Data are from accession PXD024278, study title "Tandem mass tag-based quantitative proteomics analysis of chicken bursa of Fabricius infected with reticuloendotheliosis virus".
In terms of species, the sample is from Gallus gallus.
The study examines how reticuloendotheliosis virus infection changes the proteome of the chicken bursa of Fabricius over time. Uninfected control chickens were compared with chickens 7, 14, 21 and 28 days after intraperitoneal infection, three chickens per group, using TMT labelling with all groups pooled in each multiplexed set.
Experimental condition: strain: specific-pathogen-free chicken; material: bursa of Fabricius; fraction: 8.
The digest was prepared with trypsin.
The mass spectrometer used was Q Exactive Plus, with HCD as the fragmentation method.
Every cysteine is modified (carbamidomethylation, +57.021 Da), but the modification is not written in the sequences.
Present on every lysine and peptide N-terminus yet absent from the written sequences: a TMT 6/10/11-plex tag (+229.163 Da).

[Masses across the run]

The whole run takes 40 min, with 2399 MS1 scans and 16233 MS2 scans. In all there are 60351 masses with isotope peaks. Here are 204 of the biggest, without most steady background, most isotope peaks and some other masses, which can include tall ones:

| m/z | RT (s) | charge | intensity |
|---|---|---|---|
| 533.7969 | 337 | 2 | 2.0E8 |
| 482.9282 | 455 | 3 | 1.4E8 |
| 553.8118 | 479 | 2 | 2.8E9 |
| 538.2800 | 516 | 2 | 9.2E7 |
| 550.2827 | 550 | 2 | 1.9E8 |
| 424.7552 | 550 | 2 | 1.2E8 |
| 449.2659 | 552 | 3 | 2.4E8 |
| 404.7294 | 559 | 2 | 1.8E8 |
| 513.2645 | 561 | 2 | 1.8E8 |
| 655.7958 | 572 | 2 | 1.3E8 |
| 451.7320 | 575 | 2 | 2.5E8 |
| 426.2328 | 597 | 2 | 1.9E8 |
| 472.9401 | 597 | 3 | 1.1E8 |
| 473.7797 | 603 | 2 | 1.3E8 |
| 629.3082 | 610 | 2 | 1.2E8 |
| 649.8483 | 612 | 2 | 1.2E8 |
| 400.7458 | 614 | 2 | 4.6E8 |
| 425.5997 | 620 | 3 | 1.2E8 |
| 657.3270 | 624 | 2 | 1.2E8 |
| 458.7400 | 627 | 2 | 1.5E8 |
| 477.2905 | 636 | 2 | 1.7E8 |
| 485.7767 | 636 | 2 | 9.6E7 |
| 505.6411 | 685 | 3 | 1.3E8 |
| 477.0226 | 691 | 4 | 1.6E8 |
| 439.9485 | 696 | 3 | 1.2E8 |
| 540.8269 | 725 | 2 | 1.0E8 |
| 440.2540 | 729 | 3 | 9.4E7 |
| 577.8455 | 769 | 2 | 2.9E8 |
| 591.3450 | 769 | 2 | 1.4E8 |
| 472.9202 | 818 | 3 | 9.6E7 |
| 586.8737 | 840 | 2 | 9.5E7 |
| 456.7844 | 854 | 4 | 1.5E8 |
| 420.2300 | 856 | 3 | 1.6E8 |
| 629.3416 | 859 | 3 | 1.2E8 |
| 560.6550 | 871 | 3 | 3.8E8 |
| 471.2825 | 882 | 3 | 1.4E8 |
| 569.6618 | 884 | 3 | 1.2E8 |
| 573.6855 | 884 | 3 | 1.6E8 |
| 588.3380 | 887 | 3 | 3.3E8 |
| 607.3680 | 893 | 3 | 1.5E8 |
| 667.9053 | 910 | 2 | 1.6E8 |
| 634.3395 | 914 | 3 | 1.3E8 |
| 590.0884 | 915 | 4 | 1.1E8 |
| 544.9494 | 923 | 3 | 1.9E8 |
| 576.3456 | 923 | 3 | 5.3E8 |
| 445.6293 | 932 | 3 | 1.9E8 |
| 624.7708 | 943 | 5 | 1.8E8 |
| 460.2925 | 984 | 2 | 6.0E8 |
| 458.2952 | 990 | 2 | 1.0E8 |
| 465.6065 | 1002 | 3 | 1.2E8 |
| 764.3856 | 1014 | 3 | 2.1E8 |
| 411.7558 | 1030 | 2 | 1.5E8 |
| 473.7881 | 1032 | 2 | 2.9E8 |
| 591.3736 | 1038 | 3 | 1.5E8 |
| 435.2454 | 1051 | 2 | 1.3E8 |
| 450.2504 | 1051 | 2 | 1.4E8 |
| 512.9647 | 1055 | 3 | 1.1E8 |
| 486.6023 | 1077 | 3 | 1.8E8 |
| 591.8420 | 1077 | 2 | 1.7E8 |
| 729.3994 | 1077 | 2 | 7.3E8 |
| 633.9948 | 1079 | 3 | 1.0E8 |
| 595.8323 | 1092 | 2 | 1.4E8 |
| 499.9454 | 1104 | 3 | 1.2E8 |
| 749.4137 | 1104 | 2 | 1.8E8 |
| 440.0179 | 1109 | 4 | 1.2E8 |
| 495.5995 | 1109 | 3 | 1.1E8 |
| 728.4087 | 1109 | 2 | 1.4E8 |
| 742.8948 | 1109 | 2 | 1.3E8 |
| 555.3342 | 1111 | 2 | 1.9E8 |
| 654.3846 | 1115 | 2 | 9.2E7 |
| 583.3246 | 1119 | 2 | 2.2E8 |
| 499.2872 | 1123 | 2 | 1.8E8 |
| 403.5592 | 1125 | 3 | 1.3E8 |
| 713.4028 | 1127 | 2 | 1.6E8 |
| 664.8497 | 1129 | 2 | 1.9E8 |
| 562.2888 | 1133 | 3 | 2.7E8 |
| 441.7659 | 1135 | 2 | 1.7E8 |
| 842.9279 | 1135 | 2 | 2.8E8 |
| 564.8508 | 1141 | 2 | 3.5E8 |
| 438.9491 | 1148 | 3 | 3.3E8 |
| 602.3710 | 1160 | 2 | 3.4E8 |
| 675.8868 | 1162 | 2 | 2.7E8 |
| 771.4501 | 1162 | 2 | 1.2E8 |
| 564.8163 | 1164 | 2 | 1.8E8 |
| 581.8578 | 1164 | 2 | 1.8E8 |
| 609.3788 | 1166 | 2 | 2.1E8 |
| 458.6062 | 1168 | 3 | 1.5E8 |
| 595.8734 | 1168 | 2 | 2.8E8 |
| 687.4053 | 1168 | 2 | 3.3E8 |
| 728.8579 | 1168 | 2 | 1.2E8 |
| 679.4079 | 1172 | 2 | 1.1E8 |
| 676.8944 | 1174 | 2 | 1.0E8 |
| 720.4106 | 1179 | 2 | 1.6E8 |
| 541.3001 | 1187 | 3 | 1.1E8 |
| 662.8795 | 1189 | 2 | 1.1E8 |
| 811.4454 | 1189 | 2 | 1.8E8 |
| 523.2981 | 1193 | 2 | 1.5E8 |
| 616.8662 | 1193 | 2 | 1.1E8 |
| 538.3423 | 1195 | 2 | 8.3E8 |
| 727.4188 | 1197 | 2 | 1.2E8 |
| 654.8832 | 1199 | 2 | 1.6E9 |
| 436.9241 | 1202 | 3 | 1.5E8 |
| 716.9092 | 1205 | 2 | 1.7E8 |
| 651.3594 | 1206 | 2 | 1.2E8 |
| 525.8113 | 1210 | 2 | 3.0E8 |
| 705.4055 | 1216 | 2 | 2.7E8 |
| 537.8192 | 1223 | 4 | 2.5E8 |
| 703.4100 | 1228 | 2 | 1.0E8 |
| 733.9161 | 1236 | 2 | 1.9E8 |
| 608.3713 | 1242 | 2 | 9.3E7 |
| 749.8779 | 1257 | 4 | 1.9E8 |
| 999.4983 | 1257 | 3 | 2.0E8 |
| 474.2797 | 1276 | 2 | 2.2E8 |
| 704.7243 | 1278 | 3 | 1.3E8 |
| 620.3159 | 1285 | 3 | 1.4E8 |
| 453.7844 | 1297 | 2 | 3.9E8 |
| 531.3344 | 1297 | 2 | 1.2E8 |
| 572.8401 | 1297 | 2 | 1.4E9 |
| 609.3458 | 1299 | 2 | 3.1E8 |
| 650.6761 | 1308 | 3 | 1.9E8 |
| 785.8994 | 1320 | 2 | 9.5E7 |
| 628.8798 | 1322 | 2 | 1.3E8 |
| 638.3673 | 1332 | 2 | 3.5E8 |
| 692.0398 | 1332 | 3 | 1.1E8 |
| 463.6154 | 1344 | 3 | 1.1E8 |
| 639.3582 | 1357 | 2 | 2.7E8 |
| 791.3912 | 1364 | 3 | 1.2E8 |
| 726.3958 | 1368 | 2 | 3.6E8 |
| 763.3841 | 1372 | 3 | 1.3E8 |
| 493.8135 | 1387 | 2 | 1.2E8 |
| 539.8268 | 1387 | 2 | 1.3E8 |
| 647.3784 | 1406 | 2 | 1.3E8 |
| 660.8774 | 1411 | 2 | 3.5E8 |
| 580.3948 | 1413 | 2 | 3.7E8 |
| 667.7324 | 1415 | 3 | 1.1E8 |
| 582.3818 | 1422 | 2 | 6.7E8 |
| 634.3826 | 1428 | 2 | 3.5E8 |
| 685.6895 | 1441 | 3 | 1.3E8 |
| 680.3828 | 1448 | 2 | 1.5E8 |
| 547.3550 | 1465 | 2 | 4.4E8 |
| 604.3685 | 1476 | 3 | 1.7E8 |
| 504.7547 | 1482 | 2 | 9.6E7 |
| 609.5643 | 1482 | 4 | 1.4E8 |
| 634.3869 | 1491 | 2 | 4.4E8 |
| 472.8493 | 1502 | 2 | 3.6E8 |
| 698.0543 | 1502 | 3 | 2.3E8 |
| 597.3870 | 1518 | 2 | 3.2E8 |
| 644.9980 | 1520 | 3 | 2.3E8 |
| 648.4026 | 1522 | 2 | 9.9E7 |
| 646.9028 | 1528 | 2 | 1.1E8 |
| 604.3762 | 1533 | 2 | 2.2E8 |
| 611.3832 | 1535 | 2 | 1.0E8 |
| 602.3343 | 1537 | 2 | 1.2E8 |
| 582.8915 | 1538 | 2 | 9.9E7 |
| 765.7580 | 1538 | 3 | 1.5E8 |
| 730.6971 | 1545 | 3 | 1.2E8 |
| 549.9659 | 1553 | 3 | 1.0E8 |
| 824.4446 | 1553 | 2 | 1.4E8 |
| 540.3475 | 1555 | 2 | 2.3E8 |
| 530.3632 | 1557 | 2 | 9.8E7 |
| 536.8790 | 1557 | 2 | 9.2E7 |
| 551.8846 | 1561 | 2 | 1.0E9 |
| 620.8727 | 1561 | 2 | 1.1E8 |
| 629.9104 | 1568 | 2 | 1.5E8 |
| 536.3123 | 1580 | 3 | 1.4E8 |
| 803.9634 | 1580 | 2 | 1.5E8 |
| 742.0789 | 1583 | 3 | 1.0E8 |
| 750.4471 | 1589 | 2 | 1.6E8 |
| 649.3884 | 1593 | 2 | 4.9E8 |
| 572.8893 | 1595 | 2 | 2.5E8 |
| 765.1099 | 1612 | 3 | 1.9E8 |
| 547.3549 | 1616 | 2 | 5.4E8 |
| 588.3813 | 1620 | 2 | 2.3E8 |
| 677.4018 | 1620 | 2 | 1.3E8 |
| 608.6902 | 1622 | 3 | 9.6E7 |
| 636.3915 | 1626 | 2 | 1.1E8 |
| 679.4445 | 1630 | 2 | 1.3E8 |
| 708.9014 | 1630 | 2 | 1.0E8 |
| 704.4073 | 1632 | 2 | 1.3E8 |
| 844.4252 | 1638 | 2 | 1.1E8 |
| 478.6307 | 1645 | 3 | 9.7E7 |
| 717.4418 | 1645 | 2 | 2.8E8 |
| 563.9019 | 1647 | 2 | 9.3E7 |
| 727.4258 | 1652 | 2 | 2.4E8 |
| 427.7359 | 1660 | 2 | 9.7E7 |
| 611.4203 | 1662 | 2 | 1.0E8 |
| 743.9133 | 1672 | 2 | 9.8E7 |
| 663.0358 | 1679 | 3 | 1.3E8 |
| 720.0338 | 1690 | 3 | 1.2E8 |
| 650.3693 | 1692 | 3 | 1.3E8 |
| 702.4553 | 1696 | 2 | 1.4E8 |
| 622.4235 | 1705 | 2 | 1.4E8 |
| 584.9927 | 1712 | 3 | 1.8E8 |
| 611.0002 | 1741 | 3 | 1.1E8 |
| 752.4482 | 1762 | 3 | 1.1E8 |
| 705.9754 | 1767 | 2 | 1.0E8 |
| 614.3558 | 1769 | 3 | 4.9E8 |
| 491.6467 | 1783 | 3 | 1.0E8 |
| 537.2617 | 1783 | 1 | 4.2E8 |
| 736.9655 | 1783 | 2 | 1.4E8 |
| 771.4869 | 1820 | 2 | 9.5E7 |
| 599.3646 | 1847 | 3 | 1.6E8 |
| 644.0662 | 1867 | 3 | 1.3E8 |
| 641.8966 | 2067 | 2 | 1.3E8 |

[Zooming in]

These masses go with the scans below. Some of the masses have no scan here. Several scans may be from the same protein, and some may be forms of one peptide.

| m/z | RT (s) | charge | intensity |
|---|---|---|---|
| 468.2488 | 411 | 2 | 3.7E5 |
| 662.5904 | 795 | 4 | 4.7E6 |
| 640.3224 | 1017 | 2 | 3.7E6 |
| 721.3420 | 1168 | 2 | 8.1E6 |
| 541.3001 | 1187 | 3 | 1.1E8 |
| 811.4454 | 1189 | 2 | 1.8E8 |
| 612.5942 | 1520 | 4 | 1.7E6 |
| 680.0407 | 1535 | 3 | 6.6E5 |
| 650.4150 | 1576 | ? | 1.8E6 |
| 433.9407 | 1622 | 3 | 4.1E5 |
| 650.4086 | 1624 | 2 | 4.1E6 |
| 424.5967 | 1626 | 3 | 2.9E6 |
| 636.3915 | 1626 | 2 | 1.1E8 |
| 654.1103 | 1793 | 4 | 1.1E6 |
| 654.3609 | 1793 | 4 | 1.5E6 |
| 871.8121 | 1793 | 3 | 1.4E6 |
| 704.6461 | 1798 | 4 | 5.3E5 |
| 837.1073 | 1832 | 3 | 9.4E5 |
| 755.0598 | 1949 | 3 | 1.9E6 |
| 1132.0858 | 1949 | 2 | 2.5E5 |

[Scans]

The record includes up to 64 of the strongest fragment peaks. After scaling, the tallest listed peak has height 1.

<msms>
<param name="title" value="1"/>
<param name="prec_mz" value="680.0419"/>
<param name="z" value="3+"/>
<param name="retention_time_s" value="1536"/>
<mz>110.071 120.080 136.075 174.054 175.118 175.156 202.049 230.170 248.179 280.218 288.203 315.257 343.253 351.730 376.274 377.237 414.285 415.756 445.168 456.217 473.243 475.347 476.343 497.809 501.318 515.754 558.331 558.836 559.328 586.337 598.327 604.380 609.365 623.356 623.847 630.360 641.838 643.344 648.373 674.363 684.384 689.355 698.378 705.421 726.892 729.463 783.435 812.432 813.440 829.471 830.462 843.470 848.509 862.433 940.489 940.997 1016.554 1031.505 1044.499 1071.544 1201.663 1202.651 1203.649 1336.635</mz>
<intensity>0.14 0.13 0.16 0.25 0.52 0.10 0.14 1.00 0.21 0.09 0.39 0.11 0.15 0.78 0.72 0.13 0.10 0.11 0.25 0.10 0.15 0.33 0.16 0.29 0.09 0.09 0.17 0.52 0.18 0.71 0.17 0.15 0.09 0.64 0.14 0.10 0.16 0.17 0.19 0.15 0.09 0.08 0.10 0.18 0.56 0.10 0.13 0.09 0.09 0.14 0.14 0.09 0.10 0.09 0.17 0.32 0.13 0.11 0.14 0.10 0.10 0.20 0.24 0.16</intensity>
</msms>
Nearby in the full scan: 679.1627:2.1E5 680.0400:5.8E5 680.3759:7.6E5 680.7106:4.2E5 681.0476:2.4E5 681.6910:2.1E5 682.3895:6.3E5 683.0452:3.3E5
What it could be: {"KDQFW[Dioxidation]SLGLPNSR": "90%"}
Protein: Insulin like growth factor 2 receptor (IGF2R, A0A8V0XQI9)
Peak assignments: y(1) 175.118, y(4) 473.243, y(5) 586.337, y(6) 643.344, y(8) 843.470, y(11) 1336.635, b(2)^2+ 351.730, b(3)^2+ 415.756, b(5)^2+ 598.327, b(6)^2+ 641.838, b(7)^2+ 698.378, b(8)^2+ 726.892, b(9)^2+ 783.435, y(4)-NH3 456.217, y(9)-NH3 1044.499, precursor-NH3^3+ 674.363, immonium F 120.080, whole tag 230.170

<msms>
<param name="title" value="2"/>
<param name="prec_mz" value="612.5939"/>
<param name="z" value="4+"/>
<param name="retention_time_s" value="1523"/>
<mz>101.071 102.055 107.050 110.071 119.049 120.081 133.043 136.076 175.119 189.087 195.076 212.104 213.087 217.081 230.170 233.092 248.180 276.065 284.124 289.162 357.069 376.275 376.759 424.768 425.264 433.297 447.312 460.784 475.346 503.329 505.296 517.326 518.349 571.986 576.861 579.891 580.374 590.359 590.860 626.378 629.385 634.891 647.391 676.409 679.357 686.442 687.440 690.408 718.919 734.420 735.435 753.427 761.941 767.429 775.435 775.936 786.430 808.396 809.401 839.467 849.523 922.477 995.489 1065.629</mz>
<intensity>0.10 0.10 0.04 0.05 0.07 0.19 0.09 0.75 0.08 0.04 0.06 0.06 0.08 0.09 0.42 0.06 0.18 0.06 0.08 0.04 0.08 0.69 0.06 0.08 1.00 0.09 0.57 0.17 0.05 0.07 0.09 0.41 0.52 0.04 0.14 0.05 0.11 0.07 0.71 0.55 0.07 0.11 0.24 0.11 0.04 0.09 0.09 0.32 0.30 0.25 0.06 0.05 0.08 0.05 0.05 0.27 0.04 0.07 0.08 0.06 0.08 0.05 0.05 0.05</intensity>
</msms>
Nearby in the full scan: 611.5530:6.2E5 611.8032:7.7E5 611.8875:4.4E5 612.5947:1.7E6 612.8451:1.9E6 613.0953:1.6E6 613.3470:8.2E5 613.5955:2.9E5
What it could be: {"KFN[Deamidated]ALFAQGNYSEAAK": "98%"}
Protein: Clathrin heavy chain (CLTC, A0A8V1ABS2)
Peak assignments: y(1) 376.275, y(2) 447.312, y(3) 518.349, y(4) 647.391, y(5) 734.420, b(3) 849.523, b(3)^2+ 425.264, b(4)^2+ 460.784, b(5)^2+ 517.326, b(6)^2+ 590.860, b(7)^2+ 626.378, b(8)^2+ 690.408, b(9)^2+ 718.919, b(10)^2+ 775.936, y(4)-H2O 629.385, b(10)-NH3^2+ 767.429, internal SE-CO 189.087, internal SE 217.081, immonium Q 101.071, immonium E 102.055, immonium F 120.081, immonium Y 136.076, whole tag 230.170

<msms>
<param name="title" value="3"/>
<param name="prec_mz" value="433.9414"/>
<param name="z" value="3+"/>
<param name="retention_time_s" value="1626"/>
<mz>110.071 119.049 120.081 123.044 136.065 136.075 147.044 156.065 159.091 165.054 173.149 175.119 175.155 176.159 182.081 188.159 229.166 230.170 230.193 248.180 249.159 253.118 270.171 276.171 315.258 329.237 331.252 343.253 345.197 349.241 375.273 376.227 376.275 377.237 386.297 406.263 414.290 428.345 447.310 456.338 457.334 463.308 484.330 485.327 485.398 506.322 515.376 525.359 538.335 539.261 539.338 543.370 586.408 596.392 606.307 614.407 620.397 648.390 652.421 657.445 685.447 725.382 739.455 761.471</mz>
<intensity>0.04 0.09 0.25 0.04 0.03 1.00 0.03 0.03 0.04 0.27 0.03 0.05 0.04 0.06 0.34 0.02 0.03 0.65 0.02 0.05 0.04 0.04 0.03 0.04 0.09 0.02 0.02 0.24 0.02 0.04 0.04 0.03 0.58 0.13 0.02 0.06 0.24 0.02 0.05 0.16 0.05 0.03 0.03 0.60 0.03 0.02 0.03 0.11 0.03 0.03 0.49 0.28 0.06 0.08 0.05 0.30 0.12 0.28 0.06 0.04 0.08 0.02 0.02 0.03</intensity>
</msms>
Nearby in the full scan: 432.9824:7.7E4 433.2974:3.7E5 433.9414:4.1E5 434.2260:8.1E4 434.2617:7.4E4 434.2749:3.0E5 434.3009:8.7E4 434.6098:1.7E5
What it could be: {"IAAYLYK": "98%"}
Protein: a variant or close relative of Clathrin heavy chain (CLTC, A0A8V1ABS2)
Peak assignments: y(1) 376.275, y(2) 539.338, y(2)^2+ 270.171, y(3) 652.421, b(1) 343.253, b(2) 414.290, b(3) 485.327, b(4) 648.390, b(5) 761.471, a(1) 315.258, a(2) 386.297, a(3) 457.334, a(4) 620.397, immonium Y 136.075, whole tag 230.170

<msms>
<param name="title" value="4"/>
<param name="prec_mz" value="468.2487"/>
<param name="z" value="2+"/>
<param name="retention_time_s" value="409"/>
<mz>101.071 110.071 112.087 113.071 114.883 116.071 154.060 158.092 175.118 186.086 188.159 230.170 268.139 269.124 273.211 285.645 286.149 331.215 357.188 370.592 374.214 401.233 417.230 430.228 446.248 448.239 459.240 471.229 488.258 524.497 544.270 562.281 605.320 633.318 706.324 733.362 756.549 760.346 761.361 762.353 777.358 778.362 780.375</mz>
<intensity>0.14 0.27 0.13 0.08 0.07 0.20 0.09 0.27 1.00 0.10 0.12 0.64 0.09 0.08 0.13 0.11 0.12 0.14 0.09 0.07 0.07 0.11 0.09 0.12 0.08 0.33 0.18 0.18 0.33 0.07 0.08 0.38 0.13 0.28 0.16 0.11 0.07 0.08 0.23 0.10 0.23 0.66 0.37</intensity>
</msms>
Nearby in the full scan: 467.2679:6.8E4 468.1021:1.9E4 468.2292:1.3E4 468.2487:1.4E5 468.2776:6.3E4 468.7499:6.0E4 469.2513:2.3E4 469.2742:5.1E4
What it could be: not identified

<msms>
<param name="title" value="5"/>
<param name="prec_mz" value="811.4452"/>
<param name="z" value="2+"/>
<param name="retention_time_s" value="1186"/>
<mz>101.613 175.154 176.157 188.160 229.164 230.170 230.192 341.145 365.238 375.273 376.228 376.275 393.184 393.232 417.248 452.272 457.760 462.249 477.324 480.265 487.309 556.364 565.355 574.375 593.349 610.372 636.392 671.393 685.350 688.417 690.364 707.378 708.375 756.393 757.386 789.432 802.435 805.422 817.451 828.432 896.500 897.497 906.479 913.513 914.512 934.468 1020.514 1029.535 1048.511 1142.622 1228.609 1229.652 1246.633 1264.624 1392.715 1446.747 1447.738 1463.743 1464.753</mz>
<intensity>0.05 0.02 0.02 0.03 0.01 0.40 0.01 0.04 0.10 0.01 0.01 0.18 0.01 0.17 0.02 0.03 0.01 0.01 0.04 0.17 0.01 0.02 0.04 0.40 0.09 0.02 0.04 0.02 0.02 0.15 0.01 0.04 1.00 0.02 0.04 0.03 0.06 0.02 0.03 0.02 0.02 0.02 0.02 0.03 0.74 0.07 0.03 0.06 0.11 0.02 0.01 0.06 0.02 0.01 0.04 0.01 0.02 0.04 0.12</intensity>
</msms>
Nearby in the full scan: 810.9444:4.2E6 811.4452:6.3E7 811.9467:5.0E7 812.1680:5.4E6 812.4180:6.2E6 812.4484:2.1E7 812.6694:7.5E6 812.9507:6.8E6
What it could be: {"YSLDPENPTK": "99%"}
Protein: Large ribosomal subunit protein uL22 (LOC107049046, A0A1D5PR40)
Peak assignments: y(1) 376.275, y(2) 477.324, y(3) 574.375, y(4) 688.417, y(6) 914.512, y(6)^2+ 457.760, y(7) 1029.535, y(8) 1142.622, y(9) 1229.652, b(1) 393.232, b(2) 480.265, b(3) 593.349, b(4) 708.375, b(5) 805.422, b(6) 934.468, b(7) 1048.511, y(3)-H2O 556.364, y(4)-NH3 671.393, y(6)-H2O 896.500, b(2)-H2O 462.249, b(4)-H2O 690.364, b(9)-H2O 1228.609, a(1) 365.238, a(2) 452.272, a(3) 565.355, a(6) 906.479, a(7) 1020.514, precursor-H2O^2+ 802.435, internal PEN 341.145, whole tag 230.170, y(6)-H2O 13C 897.497

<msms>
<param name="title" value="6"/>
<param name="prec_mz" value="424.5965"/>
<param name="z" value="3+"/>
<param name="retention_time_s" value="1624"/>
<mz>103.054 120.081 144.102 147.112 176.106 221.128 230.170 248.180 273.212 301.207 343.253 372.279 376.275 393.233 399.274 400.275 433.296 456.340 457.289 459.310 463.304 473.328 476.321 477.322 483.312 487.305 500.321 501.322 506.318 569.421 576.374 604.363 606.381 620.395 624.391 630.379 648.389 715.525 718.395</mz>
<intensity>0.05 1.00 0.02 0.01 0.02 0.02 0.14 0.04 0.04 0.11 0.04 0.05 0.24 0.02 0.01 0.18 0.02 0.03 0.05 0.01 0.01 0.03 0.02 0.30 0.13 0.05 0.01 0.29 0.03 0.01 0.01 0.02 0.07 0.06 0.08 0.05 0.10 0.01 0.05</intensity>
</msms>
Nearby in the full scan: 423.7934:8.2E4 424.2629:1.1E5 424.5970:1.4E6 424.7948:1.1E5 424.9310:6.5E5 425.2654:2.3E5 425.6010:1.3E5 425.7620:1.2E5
What it could be: {"AVTFFTK": "99%"}
Protein: Clathrin heavy chain (CLTC, A0A8V1ABS2)
Peak assignments: y(1) 376.275, y(2) 477.322, y(3) 624.391, b(1) 301.207, b(2) 400.275, b(3) 501.322, b(4) 648.389, y(2)-H2O 459.310, y(3)-H2O 606.381, b(3)-H2O 483.312, b(4)-H2O 630.379, a(1) 273.212, a(2) 372.279, a(3) 473.328, a(4) 620.395, immonium F 120.081, whole tag 230.170

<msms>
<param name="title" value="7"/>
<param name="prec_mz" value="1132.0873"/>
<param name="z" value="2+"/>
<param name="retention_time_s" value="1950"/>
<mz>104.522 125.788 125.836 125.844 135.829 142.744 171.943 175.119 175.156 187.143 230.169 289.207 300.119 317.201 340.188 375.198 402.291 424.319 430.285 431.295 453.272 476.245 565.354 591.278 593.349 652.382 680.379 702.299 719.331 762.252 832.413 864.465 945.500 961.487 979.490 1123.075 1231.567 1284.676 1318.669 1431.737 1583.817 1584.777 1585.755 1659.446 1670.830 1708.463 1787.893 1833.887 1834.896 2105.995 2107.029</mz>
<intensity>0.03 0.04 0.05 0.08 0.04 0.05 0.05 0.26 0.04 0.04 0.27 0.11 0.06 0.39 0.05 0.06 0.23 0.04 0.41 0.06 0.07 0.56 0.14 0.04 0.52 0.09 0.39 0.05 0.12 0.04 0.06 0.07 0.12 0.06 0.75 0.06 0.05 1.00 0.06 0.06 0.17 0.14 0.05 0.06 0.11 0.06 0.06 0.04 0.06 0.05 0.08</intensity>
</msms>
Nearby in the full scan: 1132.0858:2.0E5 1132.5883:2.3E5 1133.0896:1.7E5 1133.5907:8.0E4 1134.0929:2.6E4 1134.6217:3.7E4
What it could be: {"SLYSPSDPLELLGADTAER": "99%"}
Protein: Sulfhydryl oxidase 1 (QSOX1, Q8JGM4)
Peak assignments: y(1) 175.119, y(3) 375.198, y(4) 476.245, y(5) 591.278, y(7) 719.331, y(8) 832.413, y(9) 945.500, y(12) 1284.676, y(16) 1670.830, y(17) 1833.887, b(1) 317.201, b(2) 430.285, b(3) 593.349, b(4) 680.379, b(6) 864.465, b(7) 979.490, b(10) 1318.669, y(7)-NH3 702.299, b(7)-H2O 961.487, a(1) 289.207, a(2) 402.291, a(3) 565.354, a(4) 652.382, precursor-H2O^2+ 1123.075, internal PSD 300.119, internal PLE 340.188, internal PLEL 453.272, whole tag 230.169, y(17) 13C 1834.896

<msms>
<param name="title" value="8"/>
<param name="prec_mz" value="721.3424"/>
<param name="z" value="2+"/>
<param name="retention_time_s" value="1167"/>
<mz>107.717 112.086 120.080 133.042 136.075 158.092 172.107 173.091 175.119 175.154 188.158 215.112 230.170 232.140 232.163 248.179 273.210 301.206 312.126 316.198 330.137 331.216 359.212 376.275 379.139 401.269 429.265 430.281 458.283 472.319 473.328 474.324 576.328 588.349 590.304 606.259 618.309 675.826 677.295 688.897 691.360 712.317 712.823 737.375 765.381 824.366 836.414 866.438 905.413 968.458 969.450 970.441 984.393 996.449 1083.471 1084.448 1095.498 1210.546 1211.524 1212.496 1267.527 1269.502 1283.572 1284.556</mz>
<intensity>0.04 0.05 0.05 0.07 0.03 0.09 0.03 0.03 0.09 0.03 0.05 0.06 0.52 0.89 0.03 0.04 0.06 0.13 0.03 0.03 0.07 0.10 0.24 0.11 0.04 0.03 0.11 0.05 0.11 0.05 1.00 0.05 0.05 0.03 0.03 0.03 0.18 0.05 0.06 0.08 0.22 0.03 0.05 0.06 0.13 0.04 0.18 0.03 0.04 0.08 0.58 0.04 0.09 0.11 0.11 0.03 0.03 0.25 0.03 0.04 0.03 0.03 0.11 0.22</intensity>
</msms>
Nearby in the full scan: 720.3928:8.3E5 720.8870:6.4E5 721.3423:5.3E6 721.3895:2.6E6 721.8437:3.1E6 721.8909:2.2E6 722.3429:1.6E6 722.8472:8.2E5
What it could be: {"EVCFACVDGR": "99%"}
Protein: a variant or close relative of Clathrin heavy chain (CLTC, A0A8V1ABS2)
Peak assignments: y(1) 175.119, y(2) 232.140, y(5) 606.259, y(6) 677.295, y(7) 824.366, y(8) 984.393, y(9) 1083.471, b(1) 359.212, b(2) 458.283, b(3) 618.309, b(4) 765.381, b(5) 836.414, b(6) 996.449, b(7) 1095.498, b(8) 1210.546, y(1)-NH3 158.092, y(2)-NH3 215.112, y(3)-NH3 330.137, a(1) 331.216, a(2) 430.281, a(6) 968.458, precursor-NH3^2+ 712.823, immonium R-NH3 112.086, immonium F 120.080, immonium C(cam) 133.042, whole tag 230.170

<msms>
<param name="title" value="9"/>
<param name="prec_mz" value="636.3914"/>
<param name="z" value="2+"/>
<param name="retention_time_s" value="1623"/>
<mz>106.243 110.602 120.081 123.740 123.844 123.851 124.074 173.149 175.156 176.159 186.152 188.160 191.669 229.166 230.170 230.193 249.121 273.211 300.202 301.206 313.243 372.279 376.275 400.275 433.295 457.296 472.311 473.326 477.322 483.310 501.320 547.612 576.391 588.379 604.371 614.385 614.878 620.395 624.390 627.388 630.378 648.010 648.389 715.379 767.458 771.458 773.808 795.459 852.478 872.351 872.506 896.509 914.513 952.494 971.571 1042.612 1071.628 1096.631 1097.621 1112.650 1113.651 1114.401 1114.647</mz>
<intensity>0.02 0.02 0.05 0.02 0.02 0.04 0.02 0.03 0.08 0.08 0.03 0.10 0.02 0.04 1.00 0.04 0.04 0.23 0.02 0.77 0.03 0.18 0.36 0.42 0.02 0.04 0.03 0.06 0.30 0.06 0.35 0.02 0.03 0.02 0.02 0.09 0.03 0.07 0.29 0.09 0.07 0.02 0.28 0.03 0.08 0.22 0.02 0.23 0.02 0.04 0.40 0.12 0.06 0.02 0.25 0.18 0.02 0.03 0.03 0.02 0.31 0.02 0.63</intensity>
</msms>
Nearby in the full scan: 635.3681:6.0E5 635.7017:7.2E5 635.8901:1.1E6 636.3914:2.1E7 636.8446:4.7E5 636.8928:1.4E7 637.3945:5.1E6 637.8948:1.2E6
Same neutral mass as scan 6, in a different charge state and at about the same time. Recurring here: that scan's b(1), b(2), b(3), b(4), y(1), y(2) and y(3).
What it could be: {"AVTFFTK": "99%"}
Protein: Clathrin heavy chain (CLTC, A0A8V1ABS2)
Peak assignments: y(1) 376.275, y(2) 477.322, y(3) 624.390, y(4) 771.458, y(5) 872.506, y(6) 971.571, b(1) 301.206, b(2) 400.275, b(3) 501.320, b(4) 648.389, b(5) 795.459, b(6) 896.509, b(3)-H2O 483.310, b(4)-H2O 630.378, a(1) 273.211, a(2) 372.279, a(3) 473.326, a(4) 620.395, a(5) 767.458, precursor-H2O^2+ 627.388, internal TF 249.121, immonium F 120.081, whole tag 230.170

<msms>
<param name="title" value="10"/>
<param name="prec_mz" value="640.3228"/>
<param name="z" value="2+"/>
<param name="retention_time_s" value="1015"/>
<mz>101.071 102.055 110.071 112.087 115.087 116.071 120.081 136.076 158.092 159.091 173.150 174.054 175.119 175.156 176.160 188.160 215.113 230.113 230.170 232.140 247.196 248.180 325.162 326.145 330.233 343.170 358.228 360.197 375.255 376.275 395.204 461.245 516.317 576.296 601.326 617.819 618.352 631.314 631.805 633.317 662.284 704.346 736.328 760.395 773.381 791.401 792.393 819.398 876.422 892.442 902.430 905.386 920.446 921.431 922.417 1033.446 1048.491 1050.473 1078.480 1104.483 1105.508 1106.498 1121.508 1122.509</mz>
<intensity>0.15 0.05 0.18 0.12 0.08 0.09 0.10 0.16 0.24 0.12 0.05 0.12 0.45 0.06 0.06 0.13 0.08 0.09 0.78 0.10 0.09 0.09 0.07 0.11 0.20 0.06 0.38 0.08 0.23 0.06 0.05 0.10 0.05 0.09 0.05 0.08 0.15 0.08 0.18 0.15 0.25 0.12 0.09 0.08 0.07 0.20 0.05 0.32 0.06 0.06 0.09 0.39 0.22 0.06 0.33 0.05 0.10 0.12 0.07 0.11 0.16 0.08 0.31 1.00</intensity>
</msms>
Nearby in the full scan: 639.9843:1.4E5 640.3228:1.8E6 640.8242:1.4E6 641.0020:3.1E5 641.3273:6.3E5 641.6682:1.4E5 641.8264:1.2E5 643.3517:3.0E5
What it could be: {"QW[Dioxidation]GWTQGR": "90%"}
Protein: Large ribosomal subunit protein uL22 (LOC107049046, A0A1D5PR40)
Peak assignments: y(1) 175.119, y(2) 232.140, y(3) 360.197, y(4) 461.245, y(6) 704.346, y(7) 922.417, b(1) 358.228, b(2) 576.296, b(3) 633.317, b(4) 819.398, b(5) 920.446, b(6) 1048.491, y(1)-NH3 158.092, y(2)-NH3 215.113, y(3)-NH3 343.170, y(7)-NH3 905.386, b(5)-H2O 902.430, a(1) 330.233, a(4) 791.401, precursor-H2O^2+ 631.314, precursor-NH3^2+ 631.805, internal TQ 230.113, immonium Q 101.071, immonium R-NH3 112.087, immonium W 159.091, whole tag 230.170

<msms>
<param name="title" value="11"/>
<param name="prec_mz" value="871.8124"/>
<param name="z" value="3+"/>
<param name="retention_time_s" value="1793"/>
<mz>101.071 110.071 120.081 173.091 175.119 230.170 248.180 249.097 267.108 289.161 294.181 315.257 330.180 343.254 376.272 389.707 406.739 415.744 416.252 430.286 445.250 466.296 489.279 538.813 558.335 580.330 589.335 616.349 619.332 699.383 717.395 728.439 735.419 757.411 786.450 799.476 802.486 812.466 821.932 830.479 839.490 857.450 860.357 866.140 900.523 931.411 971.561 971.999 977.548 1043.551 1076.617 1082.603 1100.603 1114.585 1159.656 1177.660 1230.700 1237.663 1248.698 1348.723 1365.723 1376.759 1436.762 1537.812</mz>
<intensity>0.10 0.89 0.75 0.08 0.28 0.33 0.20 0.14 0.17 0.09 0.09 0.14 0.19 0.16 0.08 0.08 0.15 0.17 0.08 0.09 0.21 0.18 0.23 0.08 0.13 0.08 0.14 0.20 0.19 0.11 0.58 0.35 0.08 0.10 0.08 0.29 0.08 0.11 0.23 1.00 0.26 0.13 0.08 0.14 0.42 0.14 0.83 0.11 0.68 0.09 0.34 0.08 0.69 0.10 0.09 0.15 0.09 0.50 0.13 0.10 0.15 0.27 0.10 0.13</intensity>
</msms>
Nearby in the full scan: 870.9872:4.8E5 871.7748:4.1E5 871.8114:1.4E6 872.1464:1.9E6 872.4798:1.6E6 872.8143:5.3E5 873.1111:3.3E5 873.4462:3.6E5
What it could be: {"ISGETIFVTAQHEATAGIIGVNR": "99%"}
Protein: Clathrin heavy chain (CLTC, A0A8V1ABS2)
Peak assignments: y(1) 175.119, y(2) 289.161, y(4) 445.250, y(5) 558.335, y(7) 728.439, y(8) 799.476, y(9) 900.523, y(10) 971.561, y(11) 1100.603, y(12) 1237.663, y(12)^2+ 619.332, y(13) 1365.723, y(14) 1436.762, y(15) 1537.812, b(1) 343.254, b(2) 430.286, b(4) 616.349, b(5) 717.395, b(6) 830.479, b(7) 977.548, b(8) 1076.617, b(9) 1177.660, b(10) 1248.698, b(11) 1376.759, b(12)^2+ 757.411, b(13)^2+ 821.932, b(14)^2+ 857.450, b(17)^2+ 971.999, b(5)-H2O 699.383, b(6)-H2O 812.466, b(9)-H2O 1159.656, b(10)-H2O 1230.700, a(1) 315.257, a(6) 802.486, precursor-NH3^3+ 866.140, internal TA 173.091, internal HE-H2O 249.097, internal HE 267.108, immonium Q 101.071, immonium H 110.071, immonium F 120.081, whole tag 230.170

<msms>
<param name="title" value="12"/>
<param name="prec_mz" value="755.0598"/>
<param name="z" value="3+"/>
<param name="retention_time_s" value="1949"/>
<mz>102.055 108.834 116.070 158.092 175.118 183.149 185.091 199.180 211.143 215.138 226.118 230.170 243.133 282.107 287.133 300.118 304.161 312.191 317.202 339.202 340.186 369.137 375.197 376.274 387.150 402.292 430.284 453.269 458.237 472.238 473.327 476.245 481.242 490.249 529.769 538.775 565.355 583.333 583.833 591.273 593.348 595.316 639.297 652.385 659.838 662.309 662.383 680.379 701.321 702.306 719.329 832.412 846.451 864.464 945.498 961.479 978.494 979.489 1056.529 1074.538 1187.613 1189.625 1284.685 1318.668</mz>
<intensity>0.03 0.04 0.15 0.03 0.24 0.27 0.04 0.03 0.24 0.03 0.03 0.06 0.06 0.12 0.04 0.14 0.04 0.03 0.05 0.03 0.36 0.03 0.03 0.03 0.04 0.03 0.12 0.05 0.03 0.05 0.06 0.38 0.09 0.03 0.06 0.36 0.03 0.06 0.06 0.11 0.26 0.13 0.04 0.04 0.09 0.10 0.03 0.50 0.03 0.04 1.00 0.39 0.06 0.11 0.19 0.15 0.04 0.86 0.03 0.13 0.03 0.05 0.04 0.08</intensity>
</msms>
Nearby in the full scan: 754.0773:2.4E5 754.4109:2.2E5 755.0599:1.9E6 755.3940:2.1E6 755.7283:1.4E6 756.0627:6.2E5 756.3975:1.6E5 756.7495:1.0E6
Same neutral mass as scan 7, at another charge and at about the same time. Shared peaks include scan 7's y(1), y(3), y(4), y(5), y(7), y(8), y(9) and y(12).
What it could be: {"SLYSPSDPLELLGADTAER": "99%"}
Protein: Sulfhydryl oxidase 1 (QSOX1, Q8JGM4)
Peak assignments: y(1) 175.118, y(2) 304.161, y(3) 375.197, y(4) 476.245, y(5) 591.273, y(6) 662.309, y(7) 719.329, y(8) 832.412, y(9) 945.498, y(10) 1074.538, y(11) 1187.613, y(12) 1284.685, b(1) 317.202, b(2) 430.284, b(3) 593.348, b(4) 680.379, b(6) 864.464, b(7) 979.489, b(9) 1189.625, b(10) 1318.668, y(1)-NH3 158.092, y(2)-NH3 287.133, y(4)-H2O 458.237, y(7)-H2O 701.321, y(7)-NH3 702.306, y(10)-H2O 1056.529, b(6)-H2O 846.451, b(7)-H2O 961.479, a(2) 402.292, a(3) 565.355, a(4) 652.385, internal PL-CO 183.149, internal SP 185.091, internal PL 211.143, internal LE-CO 215.138, internal LE 243.133, internal PSD-H2O 282.107, internal PSD 300.118, internal PLE 340.186, internal SPSD 387.150, internal PLEL 453.269, internal PSDPLE 639.297, immonium E 102.055, whole tag 230.170

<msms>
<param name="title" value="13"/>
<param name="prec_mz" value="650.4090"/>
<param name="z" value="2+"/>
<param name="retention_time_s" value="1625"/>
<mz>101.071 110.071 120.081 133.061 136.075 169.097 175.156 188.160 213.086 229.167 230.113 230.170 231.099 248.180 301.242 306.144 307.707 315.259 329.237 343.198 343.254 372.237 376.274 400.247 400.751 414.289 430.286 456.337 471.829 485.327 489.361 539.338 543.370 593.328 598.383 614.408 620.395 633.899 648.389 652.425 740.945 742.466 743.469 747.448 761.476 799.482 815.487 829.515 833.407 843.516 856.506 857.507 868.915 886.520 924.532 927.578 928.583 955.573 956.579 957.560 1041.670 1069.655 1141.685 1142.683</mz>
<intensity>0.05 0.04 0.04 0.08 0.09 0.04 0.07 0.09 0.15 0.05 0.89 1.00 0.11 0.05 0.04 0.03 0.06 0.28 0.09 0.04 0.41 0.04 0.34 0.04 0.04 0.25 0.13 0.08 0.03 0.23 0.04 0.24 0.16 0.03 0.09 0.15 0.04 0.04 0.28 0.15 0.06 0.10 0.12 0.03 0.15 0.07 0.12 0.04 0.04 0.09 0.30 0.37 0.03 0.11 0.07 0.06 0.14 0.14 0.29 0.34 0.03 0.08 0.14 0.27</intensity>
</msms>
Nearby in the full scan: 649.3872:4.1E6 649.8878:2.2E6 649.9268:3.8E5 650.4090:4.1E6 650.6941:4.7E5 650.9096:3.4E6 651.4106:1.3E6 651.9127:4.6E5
The same neutral mass as scan 3, in a different charge state and at about the same time. Recurring here: scan 3's b(1), b(2), b(3), b(4), b(5), y(1), y(2) and y(3).
What it could be: {"IAAYLYK": "99%"}
Protein: a variant or close relative of Clathrin heavy chain (CLTC, A0A8V1ABS2)
Peak assignments: y(1) 376.274, y(2) 539.338, y(3) 652.425, y(4) 815.487, y(5) 886.520, y(6) 957.560, b(1) 343.254, b(2) 414.289, b(3) 485.327, b(4) 648.389, b(5) 761.476, b(6) 924.532, b(5)-H2O 743.469, a(1) 315.259, a(4) 620.395, internal AAY 306.144, immonium Y 136.075, whole tag 230.170

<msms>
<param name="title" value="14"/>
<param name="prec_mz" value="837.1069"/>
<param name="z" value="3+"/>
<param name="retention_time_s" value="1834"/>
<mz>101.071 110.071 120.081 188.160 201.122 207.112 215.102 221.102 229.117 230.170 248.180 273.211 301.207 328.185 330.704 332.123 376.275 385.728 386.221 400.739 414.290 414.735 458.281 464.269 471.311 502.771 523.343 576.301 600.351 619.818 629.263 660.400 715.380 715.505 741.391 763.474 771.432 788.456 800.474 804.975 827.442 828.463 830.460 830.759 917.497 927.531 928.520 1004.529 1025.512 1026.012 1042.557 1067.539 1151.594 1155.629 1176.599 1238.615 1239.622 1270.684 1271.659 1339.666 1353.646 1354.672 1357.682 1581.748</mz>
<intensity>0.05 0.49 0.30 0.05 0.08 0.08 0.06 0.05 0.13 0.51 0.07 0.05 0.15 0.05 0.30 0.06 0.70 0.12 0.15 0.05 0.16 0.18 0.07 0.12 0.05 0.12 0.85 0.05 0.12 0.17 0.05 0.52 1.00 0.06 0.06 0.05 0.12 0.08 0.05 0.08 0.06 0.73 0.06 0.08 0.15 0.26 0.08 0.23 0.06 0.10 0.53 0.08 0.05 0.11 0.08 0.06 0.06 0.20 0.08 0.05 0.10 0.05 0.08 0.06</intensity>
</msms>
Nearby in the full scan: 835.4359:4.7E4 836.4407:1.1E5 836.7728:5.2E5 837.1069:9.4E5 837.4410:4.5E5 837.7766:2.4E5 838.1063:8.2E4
What it could be: {"ALGEDIVDLDSFSEQHFK with an M+1 precursor": "99%"}
Protein: Sulfhydryl oxidase 1 (QSOX1, Q8JGM4)
Peak assignments: y(1) 376.275, y(2) 523.343, y(3) 660.400, y(3)^2+ 330.704, y(4) 788.456, y(5) 917.497, y(6) 1004.529, y(6)^2+ 502.771, y(7) 1151.594, y(7)^2+ 576.301, y(8) 1238.615, y(8)^2+ 619.818, y(9) 1353.646, y(11) 1581.748, b(1) 301.207, b(2) 414.290, b(3) 471.311, b(4) 600.351, b(5) 715.380, b(6) 828.463, b(7) 927.531, b(8) 1042.557, b(9) 1155.629, b(10) 1270.684, b(11) 1357.682, y(4)-NH3 771.432, y(4)-NH3^2+ 386.221, a(1) 273.211, precursor-H2O^3+ 830.759, internal DI-CO 201.122, internal VD 215.102, internal DI 229.117, internal DIV 328.185, immonium Q 101.071, immonium H 110.071, immonium F 120.081, whole tag 230.170, y(8) 13C 1239.622

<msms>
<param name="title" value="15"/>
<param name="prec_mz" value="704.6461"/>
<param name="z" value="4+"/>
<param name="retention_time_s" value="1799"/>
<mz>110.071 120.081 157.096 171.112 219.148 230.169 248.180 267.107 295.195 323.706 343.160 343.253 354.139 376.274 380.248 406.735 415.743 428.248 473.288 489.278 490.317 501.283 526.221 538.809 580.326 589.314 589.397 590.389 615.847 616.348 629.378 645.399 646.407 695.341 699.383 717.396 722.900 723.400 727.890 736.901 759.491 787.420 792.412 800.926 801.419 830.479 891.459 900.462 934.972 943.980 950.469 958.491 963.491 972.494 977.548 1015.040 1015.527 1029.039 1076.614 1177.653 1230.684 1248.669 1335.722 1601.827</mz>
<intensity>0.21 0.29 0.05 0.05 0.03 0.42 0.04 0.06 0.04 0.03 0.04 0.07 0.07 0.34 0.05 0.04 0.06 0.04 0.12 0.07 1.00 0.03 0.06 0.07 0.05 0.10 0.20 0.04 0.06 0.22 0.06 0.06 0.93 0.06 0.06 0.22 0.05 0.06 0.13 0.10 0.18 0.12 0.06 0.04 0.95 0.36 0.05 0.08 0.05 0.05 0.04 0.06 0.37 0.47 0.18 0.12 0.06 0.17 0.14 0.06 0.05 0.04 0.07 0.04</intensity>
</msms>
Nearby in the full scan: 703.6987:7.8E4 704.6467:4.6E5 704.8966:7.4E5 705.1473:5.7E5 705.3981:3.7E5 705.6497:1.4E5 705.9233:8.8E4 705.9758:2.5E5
What it could be: {"ISADTIFVTASHEPTSGIIGVNK": "99%"}
Protein: a variant or close relative of Clathrin heavy chain (CLTC, A0A8V1ABS2)
Peak assignments: y(1) 376.274, y(2) 490.317, y(3)^2+ 295.195, y(4) 646.407, y(4)^2+ 323.706, y(5) 759.491, y(5)^2+ 380.248, b(1) 343.253, b(4) 616.348, b(5) 717.396, b(6) 830.479, b(7) 977.548, b(8) 1076.614, b(9) 1177.653, b(11) 1335.722, b(12)^2+ 736.901, b(13) 1601.827, b(13)^2+ 801.419, b(15)^2+ 900.462, b(16)^2+ 943.980, b(17)^2+ 972.494, b(18)^2+ 1029.039, y(2)-NH3 473.288, y(4)-NH3 629.378, b(5)-H2O 699.383, b(10)-H2O 1230.684, b(12)-H2O^2+ 727.890, b(13)-H2O^2+ 792.412, b(15)-H2O^2+ 891.459, b(16)-H2O^2+ 934.972, b(17)-H2O^2+ 963.491, internal GV 157.096, internal GI 171.112, internal HE 267.107, internal PTSG 343.160, internal SHE 354.139, immonium H 110.071, immonium F 120.081, whole tag 230.169

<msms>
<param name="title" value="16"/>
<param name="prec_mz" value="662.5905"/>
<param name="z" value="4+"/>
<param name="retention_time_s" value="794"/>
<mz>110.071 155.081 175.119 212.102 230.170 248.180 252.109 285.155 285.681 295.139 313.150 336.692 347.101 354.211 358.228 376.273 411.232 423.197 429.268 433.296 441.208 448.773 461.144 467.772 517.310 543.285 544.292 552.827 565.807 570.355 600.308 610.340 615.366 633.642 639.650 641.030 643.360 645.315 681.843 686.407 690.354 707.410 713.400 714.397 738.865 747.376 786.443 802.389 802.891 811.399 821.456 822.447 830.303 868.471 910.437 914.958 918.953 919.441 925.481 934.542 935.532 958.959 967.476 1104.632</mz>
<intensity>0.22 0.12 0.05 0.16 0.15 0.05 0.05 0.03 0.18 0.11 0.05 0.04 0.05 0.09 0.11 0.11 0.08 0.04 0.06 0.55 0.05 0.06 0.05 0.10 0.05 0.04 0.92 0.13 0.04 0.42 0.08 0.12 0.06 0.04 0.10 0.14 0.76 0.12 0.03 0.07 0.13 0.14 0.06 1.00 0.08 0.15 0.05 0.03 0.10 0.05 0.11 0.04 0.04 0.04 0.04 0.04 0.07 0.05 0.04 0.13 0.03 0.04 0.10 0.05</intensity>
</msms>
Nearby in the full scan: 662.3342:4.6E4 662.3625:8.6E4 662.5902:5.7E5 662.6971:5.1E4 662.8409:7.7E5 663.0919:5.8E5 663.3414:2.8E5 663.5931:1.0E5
What it could be: {"QADVAPGGTQNCDAVLNHHGK": "99%"}
Protein: Leiomodin-1 (LMOD1, A0A8V0ZV76)
Peak assignments: y(1) 376.273, y(2) 433.296, y(3) 570.355, y(3)^2+ 285.681, y(4) 707.410, y(4)^2+ 354.211, y(5) 821.456, y(5)^2+ 411.232, y(6) 934.542, y(6)^2+ 467.772, y(7)^2+ 517.310, y(8)^2+ 552.827, y(9)^2+ 610.340, y(10)^2+ 690.354, y(11)^2+ 747.376, y(12)^2+ 811.399, y(15)^2+ 918.953, y(16)^2+ 967.476, y(16)^3+ 645.315, b(1) 358.228, b(2) 429.268, b(3) 544.292, b(4) 643.360, b(5) 714.397, b(7) 868.471, y(10)-NH3^2+ 681.843, y(11)-NH3^2+ 738.865, y(12)-NH3^2+ 802.891, y(15)-NH3^2+ 910.437, y(16)-NH3^2+ 958.959, a(4) 615.366, internal PG 155.081, internal PGG 212.102, internal NH 252.109, internal PGGT 313.150, internal CDA 347.101, internal PGGTQ 441.208, internal NCDA 461.144, immonium H 110.071, whole tag 230.170

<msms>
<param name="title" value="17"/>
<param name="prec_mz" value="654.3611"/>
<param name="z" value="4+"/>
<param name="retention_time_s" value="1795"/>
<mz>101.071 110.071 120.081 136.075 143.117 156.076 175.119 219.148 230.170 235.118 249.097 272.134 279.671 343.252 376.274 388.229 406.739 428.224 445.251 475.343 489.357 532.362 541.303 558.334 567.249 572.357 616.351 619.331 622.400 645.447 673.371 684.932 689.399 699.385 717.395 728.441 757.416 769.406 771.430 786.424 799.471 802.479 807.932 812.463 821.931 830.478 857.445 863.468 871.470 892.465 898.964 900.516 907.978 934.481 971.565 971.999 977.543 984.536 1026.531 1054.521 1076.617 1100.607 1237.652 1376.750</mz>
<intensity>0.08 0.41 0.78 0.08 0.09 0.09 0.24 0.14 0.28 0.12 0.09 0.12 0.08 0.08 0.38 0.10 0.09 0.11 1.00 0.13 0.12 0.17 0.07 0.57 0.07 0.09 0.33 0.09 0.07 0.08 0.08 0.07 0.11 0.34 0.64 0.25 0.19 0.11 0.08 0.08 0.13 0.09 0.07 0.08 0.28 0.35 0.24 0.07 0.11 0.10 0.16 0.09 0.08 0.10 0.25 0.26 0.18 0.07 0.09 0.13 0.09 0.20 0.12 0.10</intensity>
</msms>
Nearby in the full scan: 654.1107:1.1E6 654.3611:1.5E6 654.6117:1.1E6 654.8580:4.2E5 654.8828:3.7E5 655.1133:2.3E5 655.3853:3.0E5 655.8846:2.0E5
What it could be: {"ISGETIFVTAQHEATAGIIGVNR with an M+1 precursor": "99%"}
Protein: Clathrin heavy chain (CLTC, A0A8V1ABS2)
Peak assignments: y(1) 175.119, y(3) 388.229, y(4) 445.251, y(5) 558.334, y(5)^2+ 279.671, y(7) 728.441, y(8) 799.471, y(9) 900.516, y(10) 971.565, y(11) 1100.607, y(12) 1237.652, y(12)^2+ 619.331, y(15)^2+ 769.406, y(17)^2+ 892.465, b(1) 343.252, b(4) 616.351, b(5) 717.395, b(6) 830.478, b(7) 977.543, b(8) 1076.617, b(11) 1376.750, b(12)^2+ 757.416, b(13)^2+ 821.931, b(14)^2+ 857.445, b(15)^2+ 907.978, b(17)^2+ 971.999, y(2)-NH3 272.134, y(4)-NH3 428.224, y(5)-NH3 541.303, b(5)-H2O 699.385, b(6)-H2O 812.463, b(15)-H2O^2+ 898.964, b(16)-H2O^2+ 934.481, a(5) 689.399, a(6) 802.479, immonium Q 101.071, immonium H 110.071, immonium F 120.081, whole tag 230.170

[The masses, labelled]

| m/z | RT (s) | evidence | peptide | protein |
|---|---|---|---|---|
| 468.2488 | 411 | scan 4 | unknown | - |
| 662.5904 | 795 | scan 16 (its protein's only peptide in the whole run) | QADVAPGGTQNCDAVLNHHGK | LMOD1 (rests on one peptide) |
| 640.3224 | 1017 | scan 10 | QW[Dioxidation]GWTQGR | Large ribosomal subunit protein uL22 (A0A1D5PR40) |
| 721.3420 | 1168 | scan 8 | EVCFACVDGR | a variant or close relative of CLTC |
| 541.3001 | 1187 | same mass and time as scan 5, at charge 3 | YSLDPENPTK | Large ribosomal subunit protein uL22 (A0A1D5PR40) |
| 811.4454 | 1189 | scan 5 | YSLDPENPTK | Large ribosomal subunit protein uL22 (A0A1D5PR40) |
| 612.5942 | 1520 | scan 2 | KFN[Deamidated]ALFAQGNYSEAAK | CLTC |
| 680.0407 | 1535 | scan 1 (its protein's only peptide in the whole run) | KDQFW[Dioxidation]SLGLPNSR | IGF2R (rests on one peptide) |
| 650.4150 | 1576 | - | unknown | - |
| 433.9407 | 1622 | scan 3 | IAAYLYK | a variant or close relative of CLTC |
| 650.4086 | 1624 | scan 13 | IAAYLYK | a variant or close relative of CLTC |
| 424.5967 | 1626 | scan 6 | AVTFFTK | CLTC |
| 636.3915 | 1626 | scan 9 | AVTFFTK | CLTC |
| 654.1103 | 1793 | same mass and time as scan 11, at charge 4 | ISGETIFVTAQHEATAGIIGVNR | CLTC |
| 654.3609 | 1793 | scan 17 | ISGETIFVTAQHEATAGIIGVNR with an M+1 precursor | CLTC |
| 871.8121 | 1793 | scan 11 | ISGETIFVTAQHEATAGIIGVNR | CLTC |
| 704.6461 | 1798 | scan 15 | ISADTIFVTASHEPTSGIIGVNK | a variant or close relative of CLTC |
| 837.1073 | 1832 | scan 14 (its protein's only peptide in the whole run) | ALGEDIVDLDSFSEQHFK with an M+1 precursor | QSOX1 (rests on one peptide) |
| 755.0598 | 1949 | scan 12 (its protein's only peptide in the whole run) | SLYSPSDPLELLGADTAER | QSOX1 (rests on one peptide) |
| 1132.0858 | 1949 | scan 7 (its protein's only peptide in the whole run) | SLYSPSDPLELLGADTAER | QSOX1 (rests on one peptide) |

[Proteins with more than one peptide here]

- Scans 2, 3, 6, 8, 9, 11, 13, 15 and 17: 6 peptides of Clathrin heavy chain (CLTC, A0A8V1ABS2) or of its close relatives.
- Scans 5 and 10: 2 peptides of Large ribosomal subunit protein uL22 (LOC107049046, A0A1D5PR40). These scans cover residues 4-13 and 75-82 of its 184 residues.
- Scans 7, 12 and 14: 2 peptides of Sulfhydryl oxidase 1 (QSOX1, Q8JGM4). These scans cover residues 44-62 and 626-643 of its 743 residues.